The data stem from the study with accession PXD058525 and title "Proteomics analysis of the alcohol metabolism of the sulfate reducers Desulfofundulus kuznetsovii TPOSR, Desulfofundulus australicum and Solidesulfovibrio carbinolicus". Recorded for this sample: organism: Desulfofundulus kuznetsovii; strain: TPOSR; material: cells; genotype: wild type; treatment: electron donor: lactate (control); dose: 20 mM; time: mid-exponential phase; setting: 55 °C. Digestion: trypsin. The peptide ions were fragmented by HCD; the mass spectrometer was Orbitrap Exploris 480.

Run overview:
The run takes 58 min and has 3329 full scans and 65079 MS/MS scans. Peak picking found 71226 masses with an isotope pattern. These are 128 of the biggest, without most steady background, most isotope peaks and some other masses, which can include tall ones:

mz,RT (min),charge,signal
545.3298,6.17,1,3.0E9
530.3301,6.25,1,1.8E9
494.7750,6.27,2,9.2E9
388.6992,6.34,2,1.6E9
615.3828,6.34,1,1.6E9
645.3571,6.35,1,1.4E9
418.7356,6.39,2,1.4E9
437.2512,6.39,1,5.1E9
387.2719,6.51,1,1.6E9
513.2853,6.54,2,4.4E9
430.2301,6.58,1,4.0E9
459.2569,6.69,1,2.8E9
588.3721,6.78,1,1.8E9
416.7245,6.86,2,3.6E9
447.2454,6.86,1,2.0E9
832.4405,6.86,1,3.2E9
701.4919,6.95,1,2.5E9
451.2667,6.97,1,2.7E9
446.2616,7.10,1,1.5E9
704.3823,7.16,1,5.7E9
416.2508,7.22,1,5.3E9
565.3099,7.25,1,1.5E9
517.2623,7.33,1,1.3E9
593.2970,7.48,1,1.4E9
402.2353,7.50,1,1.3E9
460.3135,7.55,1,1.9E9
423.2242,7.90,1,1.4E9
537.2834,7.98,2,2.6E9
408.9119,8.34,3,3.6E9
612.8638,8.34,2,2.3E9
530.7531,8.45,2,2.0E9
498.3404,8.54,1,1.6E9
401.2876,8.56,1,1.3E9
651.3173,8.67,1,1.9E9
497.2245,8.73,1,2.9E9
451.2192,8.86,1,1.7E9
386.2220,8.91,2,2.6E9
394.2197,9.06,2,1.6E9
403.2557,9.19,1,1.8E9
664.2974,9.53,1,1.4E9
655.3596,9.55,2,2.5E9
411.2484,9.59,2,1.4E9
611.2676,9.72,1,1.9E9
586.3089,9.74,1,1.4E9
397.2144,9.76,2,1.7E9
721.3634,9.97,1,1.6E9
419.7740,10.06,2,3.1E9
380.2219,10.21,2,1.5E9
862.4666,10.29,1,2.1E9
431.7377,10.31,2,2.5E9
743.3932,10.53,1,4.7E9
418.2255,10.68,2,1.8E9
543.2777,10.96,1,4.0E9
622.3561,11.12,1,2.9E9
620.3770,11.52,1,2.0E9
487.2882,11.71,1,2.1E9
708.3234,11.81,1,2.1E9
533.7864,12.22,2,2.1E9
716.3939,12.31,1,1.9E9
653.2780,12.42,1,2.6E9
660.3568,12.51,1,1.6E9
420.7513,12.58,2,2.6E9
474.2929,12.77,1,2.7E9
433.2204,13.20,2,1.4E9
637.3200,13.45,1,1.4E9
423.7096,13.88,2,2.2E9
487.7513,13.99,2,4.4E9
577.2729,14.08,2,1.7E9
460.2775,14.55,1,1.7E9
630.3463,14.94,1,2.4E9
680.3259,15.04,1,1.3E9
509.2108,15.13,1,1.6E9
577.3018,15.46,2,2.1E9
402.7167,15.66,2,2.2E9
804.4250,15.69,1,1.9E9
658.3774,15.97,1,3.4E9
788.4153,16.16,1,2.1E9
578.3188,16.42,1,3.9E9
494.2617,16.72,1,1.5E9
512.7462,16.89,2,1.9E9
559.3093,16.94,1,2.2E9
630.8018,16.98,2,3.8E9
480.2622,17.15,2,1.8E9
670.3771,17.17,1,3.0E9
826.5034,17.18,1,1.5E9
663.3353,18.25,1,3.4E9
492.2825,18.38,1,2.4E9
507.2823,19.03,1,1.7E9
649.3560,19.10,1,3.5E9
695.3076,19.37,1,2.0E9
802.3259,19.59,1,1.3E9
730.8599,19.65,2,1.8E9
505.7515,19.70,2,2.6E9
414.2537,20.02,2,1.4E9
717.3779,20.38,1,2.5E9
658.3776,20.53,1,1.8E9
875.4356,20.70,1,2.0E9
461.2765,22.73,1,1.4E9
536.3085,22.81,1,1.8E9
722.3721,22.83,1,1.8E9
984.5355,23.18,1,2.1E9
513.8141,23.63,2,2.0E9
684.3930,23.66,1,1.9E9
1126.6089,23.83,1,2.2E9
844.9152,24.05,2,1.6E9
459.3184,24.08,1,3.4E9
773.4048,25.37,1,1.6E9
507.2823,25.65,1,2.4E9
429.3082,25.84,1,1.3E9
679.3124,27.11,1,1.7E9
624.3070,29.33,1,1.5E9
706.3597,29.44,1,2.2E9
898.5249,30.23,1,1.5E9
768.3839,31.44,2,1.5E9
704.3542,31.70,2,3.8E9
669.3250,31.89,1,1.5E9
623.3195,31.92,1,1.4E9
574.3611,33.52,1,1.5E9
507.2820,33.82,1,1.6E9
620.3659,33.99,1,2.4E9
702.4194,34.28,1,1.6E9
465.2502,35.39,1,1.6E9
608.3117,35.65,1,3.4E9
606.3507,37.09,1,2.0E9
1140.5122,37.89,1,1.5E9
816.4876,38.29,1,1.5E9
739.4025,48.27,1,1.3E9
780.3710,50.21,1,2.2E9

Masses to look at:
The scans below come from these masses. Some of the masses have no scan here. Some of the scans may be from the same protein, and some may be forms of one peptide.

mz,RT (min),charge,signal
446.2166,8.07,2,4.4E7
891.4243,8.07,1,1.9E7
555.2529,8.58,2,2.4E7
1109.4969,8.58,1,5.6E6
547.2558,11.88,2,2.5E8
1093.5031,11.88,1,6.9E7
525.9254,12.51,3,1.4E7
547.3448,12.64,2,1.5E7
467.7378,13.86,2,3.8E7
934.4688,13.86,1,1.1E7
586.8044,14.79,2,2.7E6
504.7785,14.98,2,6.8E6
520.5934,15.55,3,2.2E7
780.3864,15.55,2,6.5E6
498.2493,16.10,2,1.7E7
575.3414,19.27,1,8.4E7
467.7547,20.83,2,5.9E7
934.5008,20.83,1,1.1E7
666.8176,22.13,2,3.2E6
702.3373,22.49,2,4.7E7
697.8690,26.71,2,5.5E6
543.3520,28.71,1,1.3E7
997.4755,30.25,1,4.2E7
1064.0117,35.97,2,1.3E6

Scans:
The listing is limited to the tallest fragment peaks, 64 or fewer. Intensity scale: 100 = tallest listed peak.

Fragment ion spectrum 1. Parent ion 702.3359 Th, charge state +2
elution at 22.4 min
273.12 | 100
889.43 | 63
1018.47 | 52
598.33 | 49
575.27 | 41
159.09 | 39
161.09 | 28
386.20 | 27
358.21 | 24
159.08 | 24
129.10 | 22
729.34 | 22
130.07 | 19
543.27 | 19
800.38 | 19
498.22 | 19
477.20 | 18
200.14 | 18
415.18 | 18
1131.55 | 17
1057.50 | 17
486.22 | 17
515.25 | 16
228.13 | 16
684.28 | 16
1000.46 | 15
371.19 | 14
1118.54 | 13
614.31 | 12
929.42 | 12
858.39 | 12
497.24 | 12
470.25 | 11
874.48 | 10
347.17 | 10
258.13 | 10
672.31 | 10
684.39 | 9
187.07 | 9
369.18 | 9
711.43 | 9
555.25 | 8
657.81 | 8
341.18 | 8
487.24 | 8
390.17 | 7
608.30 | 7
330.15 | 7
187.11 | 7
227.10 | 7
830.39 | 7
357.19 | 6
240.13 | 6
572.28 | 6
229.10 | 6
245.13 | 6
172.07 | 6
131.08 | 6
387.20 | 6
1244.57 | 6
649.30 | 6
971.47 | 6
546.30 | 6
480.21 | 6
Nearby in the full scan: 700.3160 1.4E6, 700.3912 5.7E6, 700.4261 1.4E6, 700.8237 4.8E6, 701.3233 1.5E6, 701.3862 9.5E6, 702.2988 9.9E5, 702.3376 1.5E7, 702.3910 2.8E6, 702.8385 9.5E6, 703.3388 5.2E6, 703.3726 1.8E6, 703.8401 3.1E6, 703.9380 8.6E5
Fragment ions:
y2 +AA 161.09
y3 +W 347.17
y5 +PM 575.27
y8 +GEK 889.43
y9 +E 1018.47
y10 +L 1131.55
b2 +TG 159.08
b3 +N 273.12
b4 +L 386.20
b5 +E 515.25
b10 1057.50
b12^2 +WA 657.81
y9-H2O 1000.46
b4-NH3 369.18
b5-H2O 497.24
b5-NH3 498.22
b6-NH3 555.25
b7-NH3 684.28
b12-NH3^2 649.30
a2 131.08
a3 245.13
a4 358.21
int. GN 172.07
int. EG 187.07
int. NL-CO 200.14
int. NL 228.13
int. WA 258.13
int. PMW 415.18
int. PMWA 486.22
W immonium 159.09
Candidate: TGNLEGEKPMWAA (99%)

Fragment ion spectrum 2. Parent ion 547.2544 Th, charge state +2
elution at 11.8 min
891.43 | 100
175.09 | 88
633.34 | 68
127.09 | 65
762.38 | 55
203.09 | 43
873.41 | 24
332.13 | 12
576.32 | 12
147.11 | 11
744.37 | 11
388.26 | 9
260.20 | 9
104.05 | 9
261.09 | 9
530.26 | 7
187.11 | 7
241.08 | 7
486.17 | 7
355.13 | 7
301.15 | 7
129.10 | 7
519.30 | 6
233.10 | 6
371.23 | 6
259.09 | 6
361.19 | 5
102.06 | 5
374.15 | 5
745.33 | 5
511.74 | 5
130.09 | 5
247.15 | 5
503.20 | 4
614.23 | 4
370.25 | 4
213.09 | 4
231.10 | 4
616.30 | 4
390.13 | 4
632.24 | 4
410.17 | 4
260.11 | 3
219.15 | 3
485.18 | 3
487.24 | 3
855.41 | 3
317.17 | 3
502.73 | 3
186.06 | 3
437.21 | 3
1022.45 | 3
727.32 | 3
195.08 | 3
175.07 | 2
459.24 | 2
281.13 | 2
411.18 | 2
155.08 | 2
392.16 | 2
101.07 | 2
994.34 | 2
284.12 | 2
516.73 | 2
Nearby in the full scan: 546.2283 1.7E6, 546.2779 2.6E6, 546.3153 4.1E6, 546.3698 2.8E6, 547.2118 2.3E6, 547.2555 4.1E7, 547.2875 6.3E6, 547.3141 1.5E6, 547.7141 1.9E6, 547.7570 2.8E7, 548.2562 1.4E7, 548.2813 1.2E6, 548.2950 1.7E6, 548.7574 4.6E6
Fragment ions:
y1 +K 147.11
y2 +I 260.20
y3 +Q 388.26
y5 +GM 576.32
y6 +G 633.34
y6^2 317.17
y7 +E 762.38
y8 +E 891.43
y9^2 +M 511.74
b2 +AM 203.09
b3 +E 332.13
y1-H2O 129.10
y1-NH3 130.09
y3-H2O 370.25
y3-NH3 371.23
y7-H2O 744.37
y8-H2O 873.41
y8-H2O^2 437.21
y9-H2O^2 502.73
a2 175.09
int. EE-CO 231.10
int. ME-CO 233.10
int. EE-H2O 241.08
int. EE 259.09
int. MQ 260.11
int. ME 261.09
int. GGMQ 374.15
int. MEE 390.13
Q immonium 101.07
E immonium 102.06
M immonium 104.05
Candidate: AMEEGGMQIK (99%)

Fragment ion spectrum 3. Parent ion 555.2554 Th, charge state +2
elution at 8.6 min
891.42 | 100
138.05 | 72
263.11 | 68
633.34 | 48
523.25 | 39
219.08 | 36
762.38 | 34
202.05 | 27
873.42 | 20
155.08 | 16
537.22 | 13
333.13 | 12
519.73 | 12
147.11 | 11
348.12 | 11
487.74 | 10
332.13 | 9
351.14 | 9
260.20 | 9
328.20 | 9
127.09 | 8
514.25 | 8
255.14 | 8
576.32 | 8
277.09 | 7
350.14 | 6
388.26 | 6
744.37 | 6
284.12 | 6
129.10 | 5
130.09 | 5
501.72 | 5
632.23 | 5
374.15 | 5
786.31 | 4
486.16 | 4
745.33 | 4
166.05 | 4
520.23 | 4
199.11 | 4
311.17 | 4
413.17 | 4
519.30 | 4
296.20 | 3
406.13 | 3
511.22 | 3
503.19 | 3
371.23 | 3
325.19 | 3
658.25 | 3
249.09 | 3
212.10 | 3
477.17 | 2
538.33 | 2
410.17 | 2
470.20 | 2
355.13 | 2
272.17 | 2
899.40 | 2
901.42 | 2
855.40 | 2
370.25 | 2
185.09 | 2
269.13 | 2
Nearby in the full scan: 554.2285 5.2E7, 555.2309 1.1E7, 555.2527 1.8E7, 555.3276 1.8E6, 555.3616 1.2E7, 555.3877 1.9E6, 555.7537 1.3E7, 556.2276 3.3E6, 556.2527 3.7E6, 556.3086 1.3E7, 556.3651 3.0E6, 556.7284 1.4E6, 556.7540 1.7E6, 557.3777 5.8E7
Compared with scan 2, the neutral mass is about 16.00 Da heavier. Recurring here: scan 2's y1, y2, y3, y5, y6, y7 and y8. Moved by the same mass, divided by the ion's charge: that scan's b2 to 219.08, b3 to 348.12, y9^2 to 519.73.
Fragment ions:
y1 +K 147.11
y2 +I 260.20
y3 +Q 388.26
y4 +M 519.30
y5 +G 576.32
y6 +G 633.34
y7 +E 762.38
y8 +E 891.42
y9^2 +M(+15.99) 519.73
b2 +AM(+15.99) 219.08
b3 +E 348.12
b4 +E 477.17
y1-H2O 129.10
y1-NH3 130.09
y3-H2O 370.25
y3-NH3 371.23
y7-H2O 744.37
y8-H2O 873.42
y9-CH4SO^2 487.74
y9-NH3^2 511.22
b2-CH4SO 155.08
b3-CH4SO 284.12
b4-CH4SO 413.17
b7-CH4SO 658.25
b8-CH4SO 786.31
b9-CH4SO 899.40
prec-CH4SO^2 523.25
int. M(+15.99)E-CO 249.09
int. M(+15.99)E 277.09
int. GGMQ 374.15
int. M(+15.99)EE 406.13
Candidate: AM(+15.99)EEGGMQIK (99%)

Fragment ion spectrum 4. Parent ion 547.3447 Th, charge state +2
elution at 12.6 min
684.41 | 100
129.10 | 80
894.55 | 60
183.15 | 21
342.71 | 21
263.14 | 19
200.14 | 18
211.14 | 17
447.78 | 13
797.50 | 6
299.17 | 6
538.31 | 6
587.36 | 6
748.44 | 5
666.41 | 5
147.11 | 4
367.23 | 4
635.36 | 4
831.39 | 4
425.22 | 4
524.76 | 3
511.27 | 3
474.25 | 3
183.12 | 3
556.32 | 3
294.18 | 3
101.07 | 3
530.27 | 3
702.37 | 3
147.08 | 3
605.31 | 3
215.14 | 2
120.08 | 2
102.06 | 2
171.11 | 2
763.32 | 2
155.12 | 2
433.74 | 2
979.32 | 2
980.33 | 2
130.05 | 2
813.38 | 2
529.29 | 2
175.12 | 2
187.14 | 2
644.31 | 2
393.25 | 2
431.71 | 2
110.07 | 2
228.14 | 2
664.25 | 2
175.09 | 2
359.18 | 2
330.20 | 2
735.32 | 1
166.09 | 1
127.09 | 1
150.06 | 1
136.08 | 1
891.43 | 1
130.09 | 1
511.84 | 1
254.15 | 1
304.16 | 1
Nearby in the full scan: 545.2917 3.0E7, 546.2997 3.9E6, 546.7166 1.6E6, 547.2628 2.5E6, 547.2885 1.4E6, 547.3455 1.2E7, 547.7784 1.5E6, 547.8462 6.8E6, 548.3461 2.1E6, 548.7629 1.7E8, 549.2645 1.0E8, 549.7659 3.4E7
Fragment ions:
y1 +K 147.11
y5 587.36
y5^2 294.18
y6 +P 684.41
y6^2 342.71
y7 +L 797.50
y8 +P 894.55
y8^2 447.78
b2 +AK 200.14
y1-H2O 129.10
y1-NH3 130.09
b4-NH3 393.25
int. PL-CO 183.15
int. PL 211.14
int. PPVM 425.22
int. PPVMI 538.31
int. PLPPVM 635.36
Candidate: AKPLPPVMIK (99%)

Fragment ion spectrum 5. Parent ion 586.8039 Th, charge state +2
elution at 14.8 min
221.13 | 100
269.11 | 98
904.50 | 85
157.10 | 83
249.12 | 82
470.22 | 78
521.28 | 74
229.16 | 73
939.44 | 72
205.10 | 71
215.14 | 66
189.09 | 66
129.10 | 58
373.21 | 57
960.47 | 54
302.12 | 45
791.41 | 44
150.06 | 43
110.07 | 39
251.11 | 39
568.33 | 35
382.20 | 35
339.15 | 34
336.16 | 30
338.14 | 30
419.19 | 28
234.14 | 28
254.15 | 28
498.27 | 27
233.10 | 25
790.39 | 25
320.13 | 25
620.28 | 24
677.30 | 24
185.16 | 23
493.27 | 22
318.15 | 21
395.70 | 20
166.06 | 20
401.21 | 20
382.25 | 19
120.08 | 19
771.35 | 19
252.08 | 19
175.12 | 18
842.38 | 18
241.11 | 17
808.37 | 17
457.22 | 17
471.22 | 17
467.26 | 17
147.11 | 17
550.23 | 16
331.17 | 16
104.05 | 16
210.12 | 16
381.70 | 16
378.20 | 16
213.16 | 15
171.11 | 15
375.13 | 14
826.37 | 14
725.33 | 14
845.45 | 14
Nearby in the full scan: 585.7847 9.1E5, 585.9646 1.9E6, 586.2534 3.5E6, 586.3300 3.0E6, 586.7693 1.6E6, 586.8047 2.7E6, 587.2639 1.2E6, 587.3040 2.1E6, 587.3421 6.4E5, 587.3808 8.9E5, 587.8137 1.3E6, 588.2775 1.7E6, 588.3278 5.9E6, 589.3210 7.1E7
Fragment ions:
y1 +K 147.11
y2 +S 234.14
y7 791.41
y8 +L 904.50
y9^2 +H 521.28
b2 +MH 269.11
b3 +L 382.20
b6 +EDV 725.33
y1-H2O 129.10
b7-H2O 808.37
a2 241.11
M immonium 104.05
H immonium 110.07
Candidate: MHLEDVTISK (99%)

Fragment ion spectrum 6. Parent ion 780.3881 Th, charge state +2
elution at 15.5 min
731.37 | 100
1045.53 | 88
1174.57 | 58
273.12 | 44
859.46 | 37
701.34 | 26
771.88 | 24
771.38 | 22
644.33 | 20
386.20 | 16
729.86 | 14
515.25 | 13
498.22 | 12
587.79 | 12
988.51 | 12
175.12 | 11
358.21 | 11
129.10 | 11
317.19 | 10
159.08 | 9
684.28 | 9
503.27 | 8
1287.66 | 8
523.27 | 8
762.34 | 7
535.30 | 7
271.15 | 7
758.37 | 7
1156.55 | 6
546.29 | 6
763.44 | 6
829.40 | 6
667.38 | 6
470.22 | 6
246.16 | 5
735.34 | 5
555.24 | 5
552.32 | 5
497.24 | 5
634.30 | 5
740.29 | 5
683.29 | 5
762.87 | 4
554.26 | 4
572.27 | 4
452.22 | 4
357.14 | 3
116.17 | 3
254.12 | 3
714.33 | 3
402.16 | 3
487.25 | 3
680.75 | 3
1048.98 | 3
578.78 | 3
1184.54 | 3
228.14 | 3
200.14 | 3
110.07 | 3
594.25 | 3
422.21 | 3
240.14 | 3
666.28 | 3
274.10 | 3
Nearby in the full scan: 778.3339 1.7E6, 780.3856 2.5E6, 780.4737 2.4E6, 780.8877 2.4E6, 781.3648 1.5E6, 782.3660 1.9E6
Relative to scan 1, this peptide measures about 156.10 Da heavier. Recurring here: that scan's b2, b3, b4 and b5. Moved by the same mass: scan 1's y2 to 317.19 (y3 here), y3 to 503.27 (y4 here), y5 to 731.37 (y6 here), y8 to 1045.53 (y9 here), y9 to 1174.57 (y10 here).
Fragment ions:
y1 +R 175.12
y2 +A 246.16
y3 +A 317.19
y4 +W 503.27
y6 +PM 731.37
y7 +K 859.46
y8 +E 988.51
y9 +G 1045.53
y9^2 523.27
y10 +E 1174.57
y10^2 587.79
y11 +L 1287.66
y11^2 644.33
y12^2 +N 701.34
y13^2 +G 729.86
b2 +TG 159.08
b3 +N 273.12
b4 +L 386.20
b5 +E 515.25
b6 +G 572.27
b8 +EK 829.40
y6-NH3 714.33
y10-H2O 1156.55
y10-H2O^2 578.78
b5-H2O 497.24
b5-NH3 498.22
b6-H2O 554.26
b6-NH3 555.24
b7-H2O 683.29
b7-NH3 684.28
a4 358.21
a5 487.25
prec-H2O^2 771.38
prec-NH3^2 771.88
int. NL-CO 200.14
int. NL 228.14
Candidate: TGNLEGEKPMWAAR (99%)

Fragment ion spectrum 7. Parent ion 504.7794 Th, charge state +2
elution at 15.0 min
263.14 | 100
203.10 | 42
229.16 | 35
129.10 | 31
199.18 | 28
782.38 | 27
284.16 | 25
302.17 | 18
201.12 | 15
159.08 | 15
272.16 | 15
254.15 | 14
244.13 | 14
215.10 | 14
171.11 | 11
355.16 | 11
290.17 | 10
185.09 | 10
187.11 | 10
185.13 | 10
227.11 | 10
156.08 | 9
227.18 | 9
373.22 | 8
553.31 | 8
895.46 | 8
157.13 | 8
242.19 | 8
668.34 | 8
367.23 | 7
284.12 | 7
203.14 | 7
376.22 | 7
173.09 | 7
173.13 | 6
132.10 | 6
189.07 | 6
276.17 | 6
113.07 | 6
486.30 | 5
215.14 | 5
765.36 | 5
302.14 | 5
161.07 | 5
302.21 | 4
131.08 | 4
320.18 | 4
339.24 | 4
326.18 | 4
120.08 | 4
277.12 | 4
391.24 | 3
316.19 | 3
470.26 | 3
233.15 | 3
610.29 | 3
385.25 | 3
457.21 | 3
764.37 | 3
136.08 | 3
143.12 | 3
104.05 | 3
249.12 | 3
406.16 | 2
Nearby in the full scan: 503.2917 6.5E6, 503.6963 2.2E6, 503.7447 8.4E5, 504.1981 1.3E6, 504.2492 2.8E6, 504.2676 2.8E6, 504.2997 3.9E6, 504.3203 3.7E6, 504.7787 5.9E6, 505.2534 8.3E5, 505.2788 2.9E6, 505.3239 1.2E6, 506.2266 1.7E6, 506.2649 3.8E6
Fragment ions:
y1 +H 156.08
y2 +A 227.11
y3 +V 326.18
y6 +GGL 553.31
y7 +D 668.34
y8 +N 782.38
y9 +L 895.46
b2 +IL 227.18
y8-H2O 764.37
y8-NH3 765.36
a2 199.18
Candidate: ILNDGGLVAH (99%)

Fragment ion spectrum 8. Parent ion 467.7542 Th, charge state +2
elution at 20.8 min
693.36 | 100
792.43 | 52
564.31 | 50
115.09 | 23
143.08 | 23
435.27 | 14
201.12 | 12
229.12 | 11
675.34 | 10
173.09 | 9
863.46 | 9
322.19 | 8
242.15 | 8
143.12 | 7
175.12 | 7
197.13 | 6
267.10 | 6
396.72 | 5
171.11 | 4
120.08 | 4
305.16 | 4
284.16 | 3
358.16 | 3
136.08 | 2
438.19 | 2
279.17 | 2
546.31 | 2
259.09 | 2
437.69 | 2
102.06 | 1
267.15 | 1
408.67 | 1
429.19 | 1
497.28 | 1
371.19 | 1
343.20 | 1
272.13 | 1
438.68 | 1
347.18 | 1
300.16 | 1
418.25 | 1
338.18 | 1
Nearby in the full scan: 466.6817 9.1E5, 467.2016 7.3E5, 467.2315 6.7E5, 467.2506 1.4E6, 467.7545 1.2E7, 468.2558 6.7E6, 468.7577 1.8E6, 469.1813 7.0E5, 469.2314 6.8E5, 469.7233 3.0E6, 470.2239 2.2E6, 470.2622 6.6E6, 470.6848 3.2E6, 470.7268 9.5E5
Fragment ions:
y1 +R 175.12
y2 +F 322.19
y3 +I 435.27
y4 +E 564.31
y5 +E 693.36
y5^2 347.18
y6 +V 792.43
y6^2 396.72
y7 +A 863.46
b2 +AA 143.08
b3 +V 242.15
b4 +E 371.19
y2-NH3 305.16
y3-NH3 418.25
y4-H2O 546.31
y5-H2O 675.34
y5-H2O^2 338.18
a2 115.09
a4 343.20
int. AV-CO 143.12
int. AV 171.11
int. VE-CO 201.12
int. VE 229.12
int. EE 259.09
int. AVE 300.16
int. VEE 358.16
E immonium 102.06
F immonium 120.08
Candidate: AAVEEIFR (99%)

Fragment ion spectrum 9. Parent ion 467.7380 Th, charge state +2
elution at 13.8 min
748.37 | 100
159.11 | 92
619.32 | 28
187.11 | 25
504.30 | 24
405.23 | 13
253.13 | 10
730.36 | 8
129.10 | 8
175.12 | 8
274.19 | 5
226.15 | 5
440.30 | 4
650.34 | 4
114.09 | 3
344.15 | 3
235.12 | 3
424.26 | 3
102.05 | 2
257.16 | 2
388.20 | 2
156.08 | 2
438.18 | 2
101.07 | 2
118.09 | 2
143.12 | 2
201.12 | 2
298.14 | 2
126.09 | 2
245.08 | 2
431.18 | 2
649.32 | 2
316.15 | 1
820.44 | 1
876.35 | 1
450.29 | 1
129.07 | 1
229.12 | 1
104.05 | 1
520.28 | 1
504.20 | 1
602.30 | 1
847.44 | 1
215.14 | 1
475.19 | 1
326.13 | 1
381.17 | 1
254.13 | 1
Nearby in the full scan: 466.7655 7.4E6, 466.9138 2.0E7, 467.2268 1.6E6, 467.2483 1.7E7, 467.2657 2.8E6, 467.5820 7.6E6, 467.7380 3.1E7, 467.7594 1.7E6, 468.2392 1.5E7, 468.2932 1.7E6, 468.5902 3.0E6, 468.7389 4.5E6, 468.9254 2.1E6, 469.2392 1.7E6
Fragment ions:
y1 +R 175.12
y2 +V 274.19
y3 +M 405.23
y4 +V 504.30
y5 +D 619.32
y6 +E 748.37
y7 +V 847.44
b2 +SV 187.11
b3 +E 316.15
b4 +D 431.18
y2-NH3 257.16
y3-NH3 388.20
y5-NH3 602.30
y6-H2O 730.36
b3-H2O 298.14
a2 159.11
int. VE-CO 201.12
int. VE 229.12
int. ED 245.08
int. VED-H2O 326.13
int. VED 344.15
int. EDVM 475.19
E immonium 102.05
M immonium 104.05
Candidate: SVEDVMVR (99%)

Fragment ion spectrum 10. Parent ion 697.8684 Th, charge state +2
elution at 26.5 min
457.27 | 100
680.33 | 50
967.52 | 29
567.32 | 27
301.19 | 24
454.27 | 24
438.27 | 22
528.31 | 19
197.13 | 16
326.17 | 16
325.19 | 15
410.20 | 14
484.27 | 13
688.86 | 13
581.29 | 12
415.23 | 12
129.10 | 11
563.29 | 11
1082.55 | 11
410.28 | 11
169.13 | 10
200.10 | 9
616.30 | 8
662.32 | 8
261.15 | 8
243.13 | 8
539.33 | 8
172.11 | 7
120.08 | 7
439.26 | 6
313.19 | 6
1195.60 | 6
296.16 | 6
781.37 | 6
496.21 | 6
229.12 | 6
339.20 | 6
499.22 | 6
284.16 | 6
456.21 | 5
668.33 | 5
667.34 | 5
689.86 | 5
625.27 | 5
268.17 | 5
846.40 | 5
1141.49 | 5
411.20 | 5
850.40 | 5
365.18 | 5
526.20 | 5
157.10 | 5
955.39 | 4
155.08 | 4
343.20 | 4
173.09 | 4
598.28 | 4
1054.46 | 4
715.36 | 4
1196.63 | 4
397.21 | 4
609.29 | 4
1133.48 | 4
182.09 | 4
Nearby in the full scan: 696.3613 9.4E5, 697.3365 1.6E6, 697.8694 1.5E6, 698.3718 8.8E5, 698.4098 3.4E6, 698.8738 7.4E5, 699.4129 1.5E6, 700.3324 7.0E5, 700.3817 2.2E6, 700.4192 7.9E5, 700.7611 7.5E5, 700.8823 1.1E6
Fragment ions:
y3 +PGK 301.19
y4 +N 415.23
y9 967.52
y9^2 484.27
y10 +D 1082.55
b2 +QA 200.10
b3 +L 313.19
y1-H2O 129.10
y3-NH3 284.16
b2-H2O 182.09
b3-NH3 296.16
b4-H2O 410.20
b8-NH3 850.40
a2 172.11
prec-H2O^2 688.86
int. LNP 325.19
int. LDP 326.17
int. ALDP 397.21
int. LLNP 438.27
int. PDNLLN 667.34
Candidate: QALDPDNLLNPGK (99%)

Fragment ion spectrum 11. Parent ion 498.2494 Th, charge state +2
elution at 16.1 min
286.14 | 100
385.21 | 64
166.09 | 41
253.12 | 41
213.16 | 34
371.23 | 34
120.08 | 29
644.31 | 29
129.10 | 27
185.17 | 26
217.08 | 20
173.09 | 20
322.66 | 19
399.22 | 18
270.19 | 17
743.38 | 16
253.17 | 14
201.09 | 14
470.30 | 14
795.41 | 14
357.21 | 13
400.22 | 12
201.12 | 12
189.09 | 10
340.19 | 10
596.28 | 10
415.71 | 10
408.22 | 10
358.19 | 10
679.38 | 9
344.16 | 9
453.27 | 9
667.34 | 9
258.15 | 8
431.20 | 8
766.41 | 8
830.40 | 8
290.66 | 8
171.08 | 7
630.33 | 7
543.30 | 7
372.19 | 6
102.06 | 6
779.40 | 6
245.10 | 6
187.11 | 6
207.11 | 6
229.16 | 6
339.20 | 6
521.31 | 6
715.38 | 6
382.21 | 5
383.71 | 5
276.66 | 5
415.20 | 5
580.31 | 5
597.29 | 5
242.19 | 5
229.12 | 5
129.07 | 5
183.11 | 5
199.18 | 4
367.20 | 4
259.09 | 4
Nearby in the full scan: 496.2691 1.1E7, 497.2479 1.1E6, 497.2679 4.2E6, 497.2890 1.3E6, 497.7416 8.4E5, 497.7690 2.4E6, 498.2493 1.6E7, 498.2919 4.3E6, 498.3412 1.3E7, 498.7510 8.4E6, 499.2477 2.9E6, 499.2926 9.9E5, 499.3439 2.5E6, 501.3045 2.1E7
Fragment ions:
y1 +F 166.09
y2 +S 253.12
y5 +PM(+15.99)V 596.28
y7 +KA 795.41
b2 +AE 201.09
b4 +KA 400.22
b6 +PM(+15.99) 644.31
b6^2 322.66
b7 +V 743.38
b7^2 372.19
b8 +S 830.40
b8^2 415.71
b4-H2O 382.21
b7-CH4SO 679.38
b8-CH4SO 766.41
a2 173.09
a7 715.38
int. PM(+15.99)V 344.16
int. APM(+15.99)V 415.20
int. PM(+15.99)VS 431.20
E immonium 102.06
F immonium 120.08
Candidate: AEKAPM(+15.99)VSF (90%); or AEKAP(+15.99)MVSF (10%)
Same sequence; the site is what is uncertain.

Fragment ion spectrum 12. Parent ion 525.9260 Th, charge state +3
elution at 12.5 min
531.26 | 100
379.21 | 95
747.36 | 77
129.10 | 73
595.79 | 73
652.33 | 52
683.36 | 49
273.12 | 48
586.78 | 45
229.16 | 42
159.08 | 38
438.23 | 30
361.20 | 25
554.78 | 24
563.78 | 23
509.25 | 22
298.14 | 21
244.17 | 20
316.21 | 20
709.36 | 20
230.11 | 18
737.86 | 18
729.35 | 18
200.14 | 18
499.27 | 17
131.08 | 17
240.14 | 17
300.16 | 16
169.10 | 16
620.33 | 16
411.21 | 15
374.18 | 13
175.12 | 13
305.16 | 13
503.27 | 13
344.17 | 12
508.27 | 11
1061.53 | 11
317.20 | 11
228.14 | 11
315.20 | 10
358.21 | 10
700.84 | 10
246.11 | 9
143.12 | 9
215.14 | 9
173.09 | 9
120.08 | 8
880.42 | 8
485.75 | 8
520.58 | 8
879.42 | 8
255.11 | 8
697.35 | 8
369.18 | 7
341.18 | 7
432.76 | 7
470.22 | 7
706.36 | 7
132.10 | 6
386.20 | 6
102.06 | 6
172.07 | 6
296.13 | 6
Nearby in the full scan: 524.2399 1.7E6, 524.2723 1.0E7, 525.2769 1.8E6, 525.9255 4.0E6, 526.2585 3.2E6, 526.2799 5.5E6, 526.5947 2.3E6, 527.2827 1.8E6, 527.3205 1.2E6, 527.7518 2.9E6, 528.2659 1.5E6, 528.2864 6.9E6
Relative to scan 6, this peptide measures about 15.99 Da heavier. The peaks in common include scan 6's b2, b3, y1 and y4. Moved by the same mass, divided by the ion's charge: scan 6's y6 to 747.36, y9 to 1061.53, y9^2 to 531.26, y10^2 to 595.79, y11^2 to 652.33.
Fragment ions:
y1 +R 175.12
y4 +WAA 503.27
y6 +PM(+15.99) 747.36
y6^2 374.18
y7^2 +K 438.23
y9 +GE 1061.53
y9^2 531.26
y10^2 +E 595.79
y11^2 +L 652.33
y13^2 +GN 737.86
b2 +TG 159.08
b3 +N 273.12
y6-CH4SO 683.36
y9-CH4SO^2 499.27
y10-CH4SO^2 563.78
y10-H2O^2 586.78
y11-CH4SO^2 620.33
y12-NH3^2 700.84
y13-NH3^2 729.35
b3-H2O 255.11
b4-NH3 369.18
a2 131.08
int. GN 172.07
int. NL-CO 200.14
int. NL 228.14
int. LEG 300.16
E immonium 102.06
Candidate: TGNLEGEKPM(+15.99)WAAR (99%)

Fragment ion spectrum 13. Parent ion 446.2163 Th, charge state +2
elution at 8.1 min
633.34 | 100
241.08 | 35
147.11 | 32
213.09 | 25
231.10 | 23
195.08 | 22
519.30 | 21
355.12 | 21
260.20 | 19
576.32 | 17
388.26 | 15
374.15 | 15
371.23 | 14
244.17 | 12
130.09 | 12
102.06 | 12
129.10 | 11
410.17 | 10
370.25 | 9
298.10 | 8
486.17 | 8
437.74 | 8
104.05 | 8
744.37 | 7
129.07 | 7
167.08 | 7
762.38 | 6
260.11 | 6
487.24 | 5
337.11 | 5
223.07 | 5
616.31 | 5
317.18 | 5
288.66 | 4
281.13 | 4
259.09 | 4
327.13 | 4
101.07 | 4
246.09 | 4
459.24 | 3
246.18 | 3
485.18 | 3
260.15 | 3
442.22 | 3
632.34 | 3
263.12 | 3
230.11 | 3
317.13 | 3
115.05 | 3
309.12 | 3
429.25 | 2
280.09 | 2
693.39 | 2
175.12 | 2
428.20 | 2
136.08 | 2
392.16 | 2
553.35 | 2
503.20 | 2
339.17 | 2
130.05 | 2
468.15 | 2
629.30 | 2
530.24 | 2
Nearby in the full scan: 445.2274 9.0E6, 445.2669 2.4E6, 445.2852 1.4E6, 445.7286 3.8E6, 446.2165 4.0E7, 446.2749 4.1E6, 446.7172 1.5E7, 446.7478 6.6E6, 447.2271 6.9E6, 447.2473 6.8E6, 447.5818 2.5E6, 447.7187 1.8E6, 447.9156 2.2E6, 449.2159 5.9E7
Compared with scan 2, this peptide measures about 202.08 Da lighter. Shared peaks include that scan's y1, y2, y3, y5, y6, y6^2 and y7.
Fragment ions:
y1 +K 147.11
y2 +I 260.20
y3 +Q 388.26
y4 +M 519.30
y4^2 260.15
y5 +G 576.32
y5^2 288.66
y6 +G 633.34
y6^2 317.18
y7 +E 762.38
b2 +EE 259.09
y1-H2O 129.10
y1-NH3 130.09
y3-H2O 370.25
y3-NH3 371.23
y6-NH3 616.31
y7-H2O 744.37
b2-H2O 241.08
b3-H2O 298.10
b4-H2O 355.12
b5-H2O 486.17
a1 102.06
a2 231.10
int. GG 115.05
int. GGM 246.09
int. MQ 260.11
int. GMQ 317.13
int. GGMQ 374.15
Q immonium 101.07
M immonium 104.05
Candidate: EEGGMQIK (99%)

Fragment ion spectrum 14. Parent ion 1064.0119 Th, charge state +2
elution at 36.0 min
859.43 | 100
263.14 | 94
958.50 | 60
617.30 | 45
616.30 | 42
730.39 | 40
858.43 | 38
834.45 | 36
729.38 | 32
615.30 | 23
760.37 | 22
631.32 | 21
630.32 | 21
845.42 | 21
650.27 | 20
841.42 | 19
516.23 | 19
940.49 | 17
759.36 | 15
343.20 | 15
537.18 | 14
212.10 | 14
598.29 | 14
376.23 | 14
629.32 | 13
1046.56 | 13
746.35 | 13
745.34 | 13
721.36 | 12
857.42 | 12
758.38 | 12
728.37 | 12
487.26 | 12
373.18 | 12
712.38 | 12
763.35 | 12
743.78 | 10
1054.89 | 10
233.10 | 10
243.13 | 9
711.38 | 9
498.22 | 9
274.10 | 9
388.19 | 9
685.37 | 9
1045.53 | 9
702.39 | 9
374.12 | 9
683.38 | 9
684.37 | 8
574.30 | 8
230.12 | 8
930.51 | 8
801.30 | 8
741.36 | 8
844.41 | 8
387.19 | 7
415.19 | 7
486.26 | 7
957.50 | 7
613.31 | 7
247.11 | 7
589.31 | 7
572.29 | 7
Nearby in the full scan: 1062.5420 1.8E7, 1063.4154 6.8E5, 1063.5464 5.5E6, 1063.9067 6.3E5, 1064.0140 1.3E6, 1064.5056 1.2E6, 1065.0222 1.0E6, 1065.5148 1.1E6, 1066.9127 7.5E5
Fragment ions: none made
Candidate: no peptide assigned

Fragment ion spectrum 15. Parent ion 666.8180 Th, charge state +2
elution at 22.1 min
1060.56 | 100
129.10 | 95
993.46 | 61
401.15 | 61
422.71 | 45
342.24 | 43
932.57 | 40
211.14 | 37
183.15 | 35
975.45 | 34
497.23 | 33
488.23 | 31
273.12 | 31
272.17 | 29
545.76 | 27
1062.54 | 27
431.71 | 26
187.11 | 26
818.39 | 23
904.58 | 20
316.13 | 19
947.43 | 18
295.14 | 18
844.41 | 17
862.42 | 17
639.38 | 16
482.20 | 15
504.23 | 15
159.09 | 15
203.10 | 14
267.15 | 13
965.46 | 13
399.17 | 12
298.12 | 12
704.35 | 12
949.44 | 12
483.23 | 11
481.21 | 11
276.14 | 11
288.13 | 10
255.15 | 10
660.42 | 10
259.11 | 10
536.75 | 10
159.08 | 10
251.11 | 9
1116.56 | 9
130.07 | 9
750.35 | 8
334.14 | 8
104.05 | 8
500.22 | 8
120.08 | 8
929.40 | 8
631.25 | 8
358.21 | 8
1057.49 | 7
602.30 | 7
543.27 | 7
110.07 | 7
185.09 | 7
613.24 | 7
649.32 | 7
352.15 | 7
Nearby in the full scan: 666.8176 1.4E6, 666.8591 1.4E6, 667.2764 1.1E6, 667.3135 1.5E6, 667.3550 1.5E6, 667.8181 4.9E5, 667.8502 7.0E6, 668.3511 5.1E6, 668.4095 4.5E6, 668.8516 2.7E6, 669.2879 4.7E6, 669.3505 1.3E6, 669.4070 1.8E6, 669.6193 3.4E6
Relative to scan 1, this peptide measures about 71.04 Da lighter. Shared peaks include scan 1's b2, b3 and b10. Moved by the same mass: that scan's y3 to 276.14 (y2 here), y5 to 504.23 (y4 here), y8 to 818.39 (y7 here), y9 to 947.43 (y8 here).
Fragment ions:
y2 +WA 276.14
y4 +PM 504.23
y7 +GEK 818.39
y8 +E 947.43
b2 +TG 159.08
b3 +N 273.12
b10 1057.49
b5-H2O 497.23
M immonium 104.05
W immonium 159.09
Candidate: TGNLEGEKPMWA (85%)

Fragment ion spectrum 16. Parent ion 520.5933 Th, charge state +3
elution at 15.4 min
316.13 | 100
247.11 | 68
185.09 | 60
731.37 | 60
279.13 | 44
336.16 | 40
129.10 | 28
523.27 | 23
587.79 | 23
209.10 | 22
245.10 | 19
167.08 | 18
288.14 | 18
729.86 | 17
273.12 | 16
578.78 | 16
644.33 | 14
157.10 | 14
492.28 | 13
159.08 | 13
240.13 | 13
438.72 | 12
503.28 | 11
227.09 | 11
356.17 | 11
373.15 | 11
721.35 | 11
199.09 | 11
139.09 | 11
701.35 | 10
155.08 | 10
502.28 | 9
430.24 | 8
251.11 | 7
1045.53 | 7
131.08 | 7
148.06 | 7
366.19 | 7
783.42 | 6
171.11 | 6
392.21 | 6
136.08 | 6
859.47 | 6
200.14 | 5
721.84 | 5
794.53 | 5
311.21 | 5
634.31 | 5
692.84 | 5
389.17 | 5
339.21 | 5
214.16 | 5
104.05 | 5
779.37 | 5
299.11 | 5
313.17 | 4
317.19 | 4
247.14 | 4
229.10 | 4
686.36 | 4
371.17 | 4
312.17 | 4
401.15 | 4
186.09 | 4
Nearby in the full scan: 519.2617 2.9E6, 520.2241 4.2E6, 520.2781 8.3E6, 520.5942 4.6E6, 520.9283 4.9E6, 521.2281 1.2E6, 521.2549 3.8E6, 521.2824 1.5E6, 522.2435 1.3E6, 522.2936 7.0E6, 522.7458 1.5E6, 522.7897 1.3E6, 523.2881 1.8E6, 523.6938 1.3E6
The same neutral mass as scan 6, in a different charge state and at about the same time. Shared peaks include that scan's y6, y7, y9, y9^2, y10^2, y11^2, y12^2 and y13^2.
Fragment ions:
y3 +AAR 317.19
y4 +W 503.28
y5 +M 634.31
y6 +P 731.37
y6^2 366.19
y7 +K 859.47
y7^2 430.24
y9 +GE 1045.53
y9^2 523.27
y10^2 +E 587.79
y11^2 +L 644.33
y12^2 +N 701.35
y13^2 +G 729.86
b2 +TG 159.08
b3 +N 273.12
y10-H2O^2 578.78
y12-NH3^2 692.84
y13-NH3^2 721.35
a2 131.08
M immonium 104.05
Candidate: TGNLEGEKPMWAAR (99%)

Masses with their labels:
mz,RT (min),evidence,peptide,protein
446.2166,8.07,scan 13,EEGGMQIK,Uncharacterized protein (A0A1M6KQQ0)
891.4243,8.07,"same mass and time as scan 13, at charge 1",EEGGMQIK,Uncharacterized protein (A0A1M6KQQ0)
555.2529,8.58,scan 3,AM(+15.99)EEGGMQIK,a variant or close relative of Uncharacterized protein (A0A1M6KQQ0)
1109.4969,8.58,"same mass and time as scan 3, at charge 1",AM(+15.99)EEGGMQIK,a variant or close relative of Uncharacterized protein (A0A1M6KQQ0)
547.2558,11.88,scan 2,AMEEGGMQIK,a variant or close relative of Uncharacterized protein (A0A1M6KQQ0)
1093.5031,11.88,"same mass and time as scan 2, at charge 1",AMEEGGMQIK,a variant or close relative of Uncharacterized protein (A0A1M6KQQ0)
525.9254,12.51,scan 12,TGNLEGEKPM(+15.99)WAAR,thi4
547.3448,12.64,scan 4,AKPLPPVMIK,leuD
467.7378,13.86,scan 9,SVEDVMVR,thi4
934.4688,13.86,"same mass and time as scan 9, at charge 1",SVEDVMVR,thi4
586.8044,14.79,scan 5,MHLEDVTISK,thi4
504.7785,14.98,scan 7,ILNDGGLVAH,leuD
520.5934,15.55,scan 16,TGNLEGEKPMWAAR,thi4
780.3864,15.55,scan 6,TGNLEGEKPMWAAR,thi4
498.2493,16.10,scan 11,AEKAPM(+15.99)VSF (site uncertain),Uncharacterized protein (A0A1M6KQQ0)
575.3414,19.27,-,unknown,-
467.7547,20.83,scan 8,AAVEEIFR,Glycolate oxidase (A0A1M6KQQ4)
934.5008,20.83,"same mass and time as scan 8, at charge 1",AAVEEIFR,Glycolate oxidase (A0A1M6KQQ4)
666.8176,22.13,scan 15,TGNLEGEKPMWA,thi4
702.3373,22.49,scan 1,TGNLEGEKPMWAA,thi4
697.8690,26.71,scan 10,QALDPDNLLNPGK,Glycolate oxidase (A0A1M6KQQ4)
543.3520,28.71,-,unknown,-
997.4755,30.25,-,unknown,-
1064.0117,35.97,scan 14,unknown,-

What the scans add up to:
- Scans 1, 5, 6, 9, 12, 15 and 16: 5 peptides of Thiamine thiazole synthase (thi4, A0A1M6K7G9, Desulfofundulus thermosubterraneus). These scans cover residues 1-10, 126-133 and 190-203 of its 257 residues.
- Scans 2, 3, 11 and 13: 3 peptides of Uncharacterized protein (SAMN02745219_02948, A0A1M6KQQ0, Desulfofundulus thermosubterraneus) or of its close relatives.
- Scans 4 and 7: 2 peptides of 3-isopropylmalate dehydratase small subunit (leuD, A0A1M6IT39, Desulfofundulus thermosubterraneus). These scans cover residues 137-156 of its 166 residues.
- Scans 8 and 10: 2 peptides of Glycolate oxidase (SAMN02745219_02946, A0A1M6KQQ4, Desulfofundulus thermosubterraneus). These scans cover residues 397-404 and 444-456 of its 461 residues.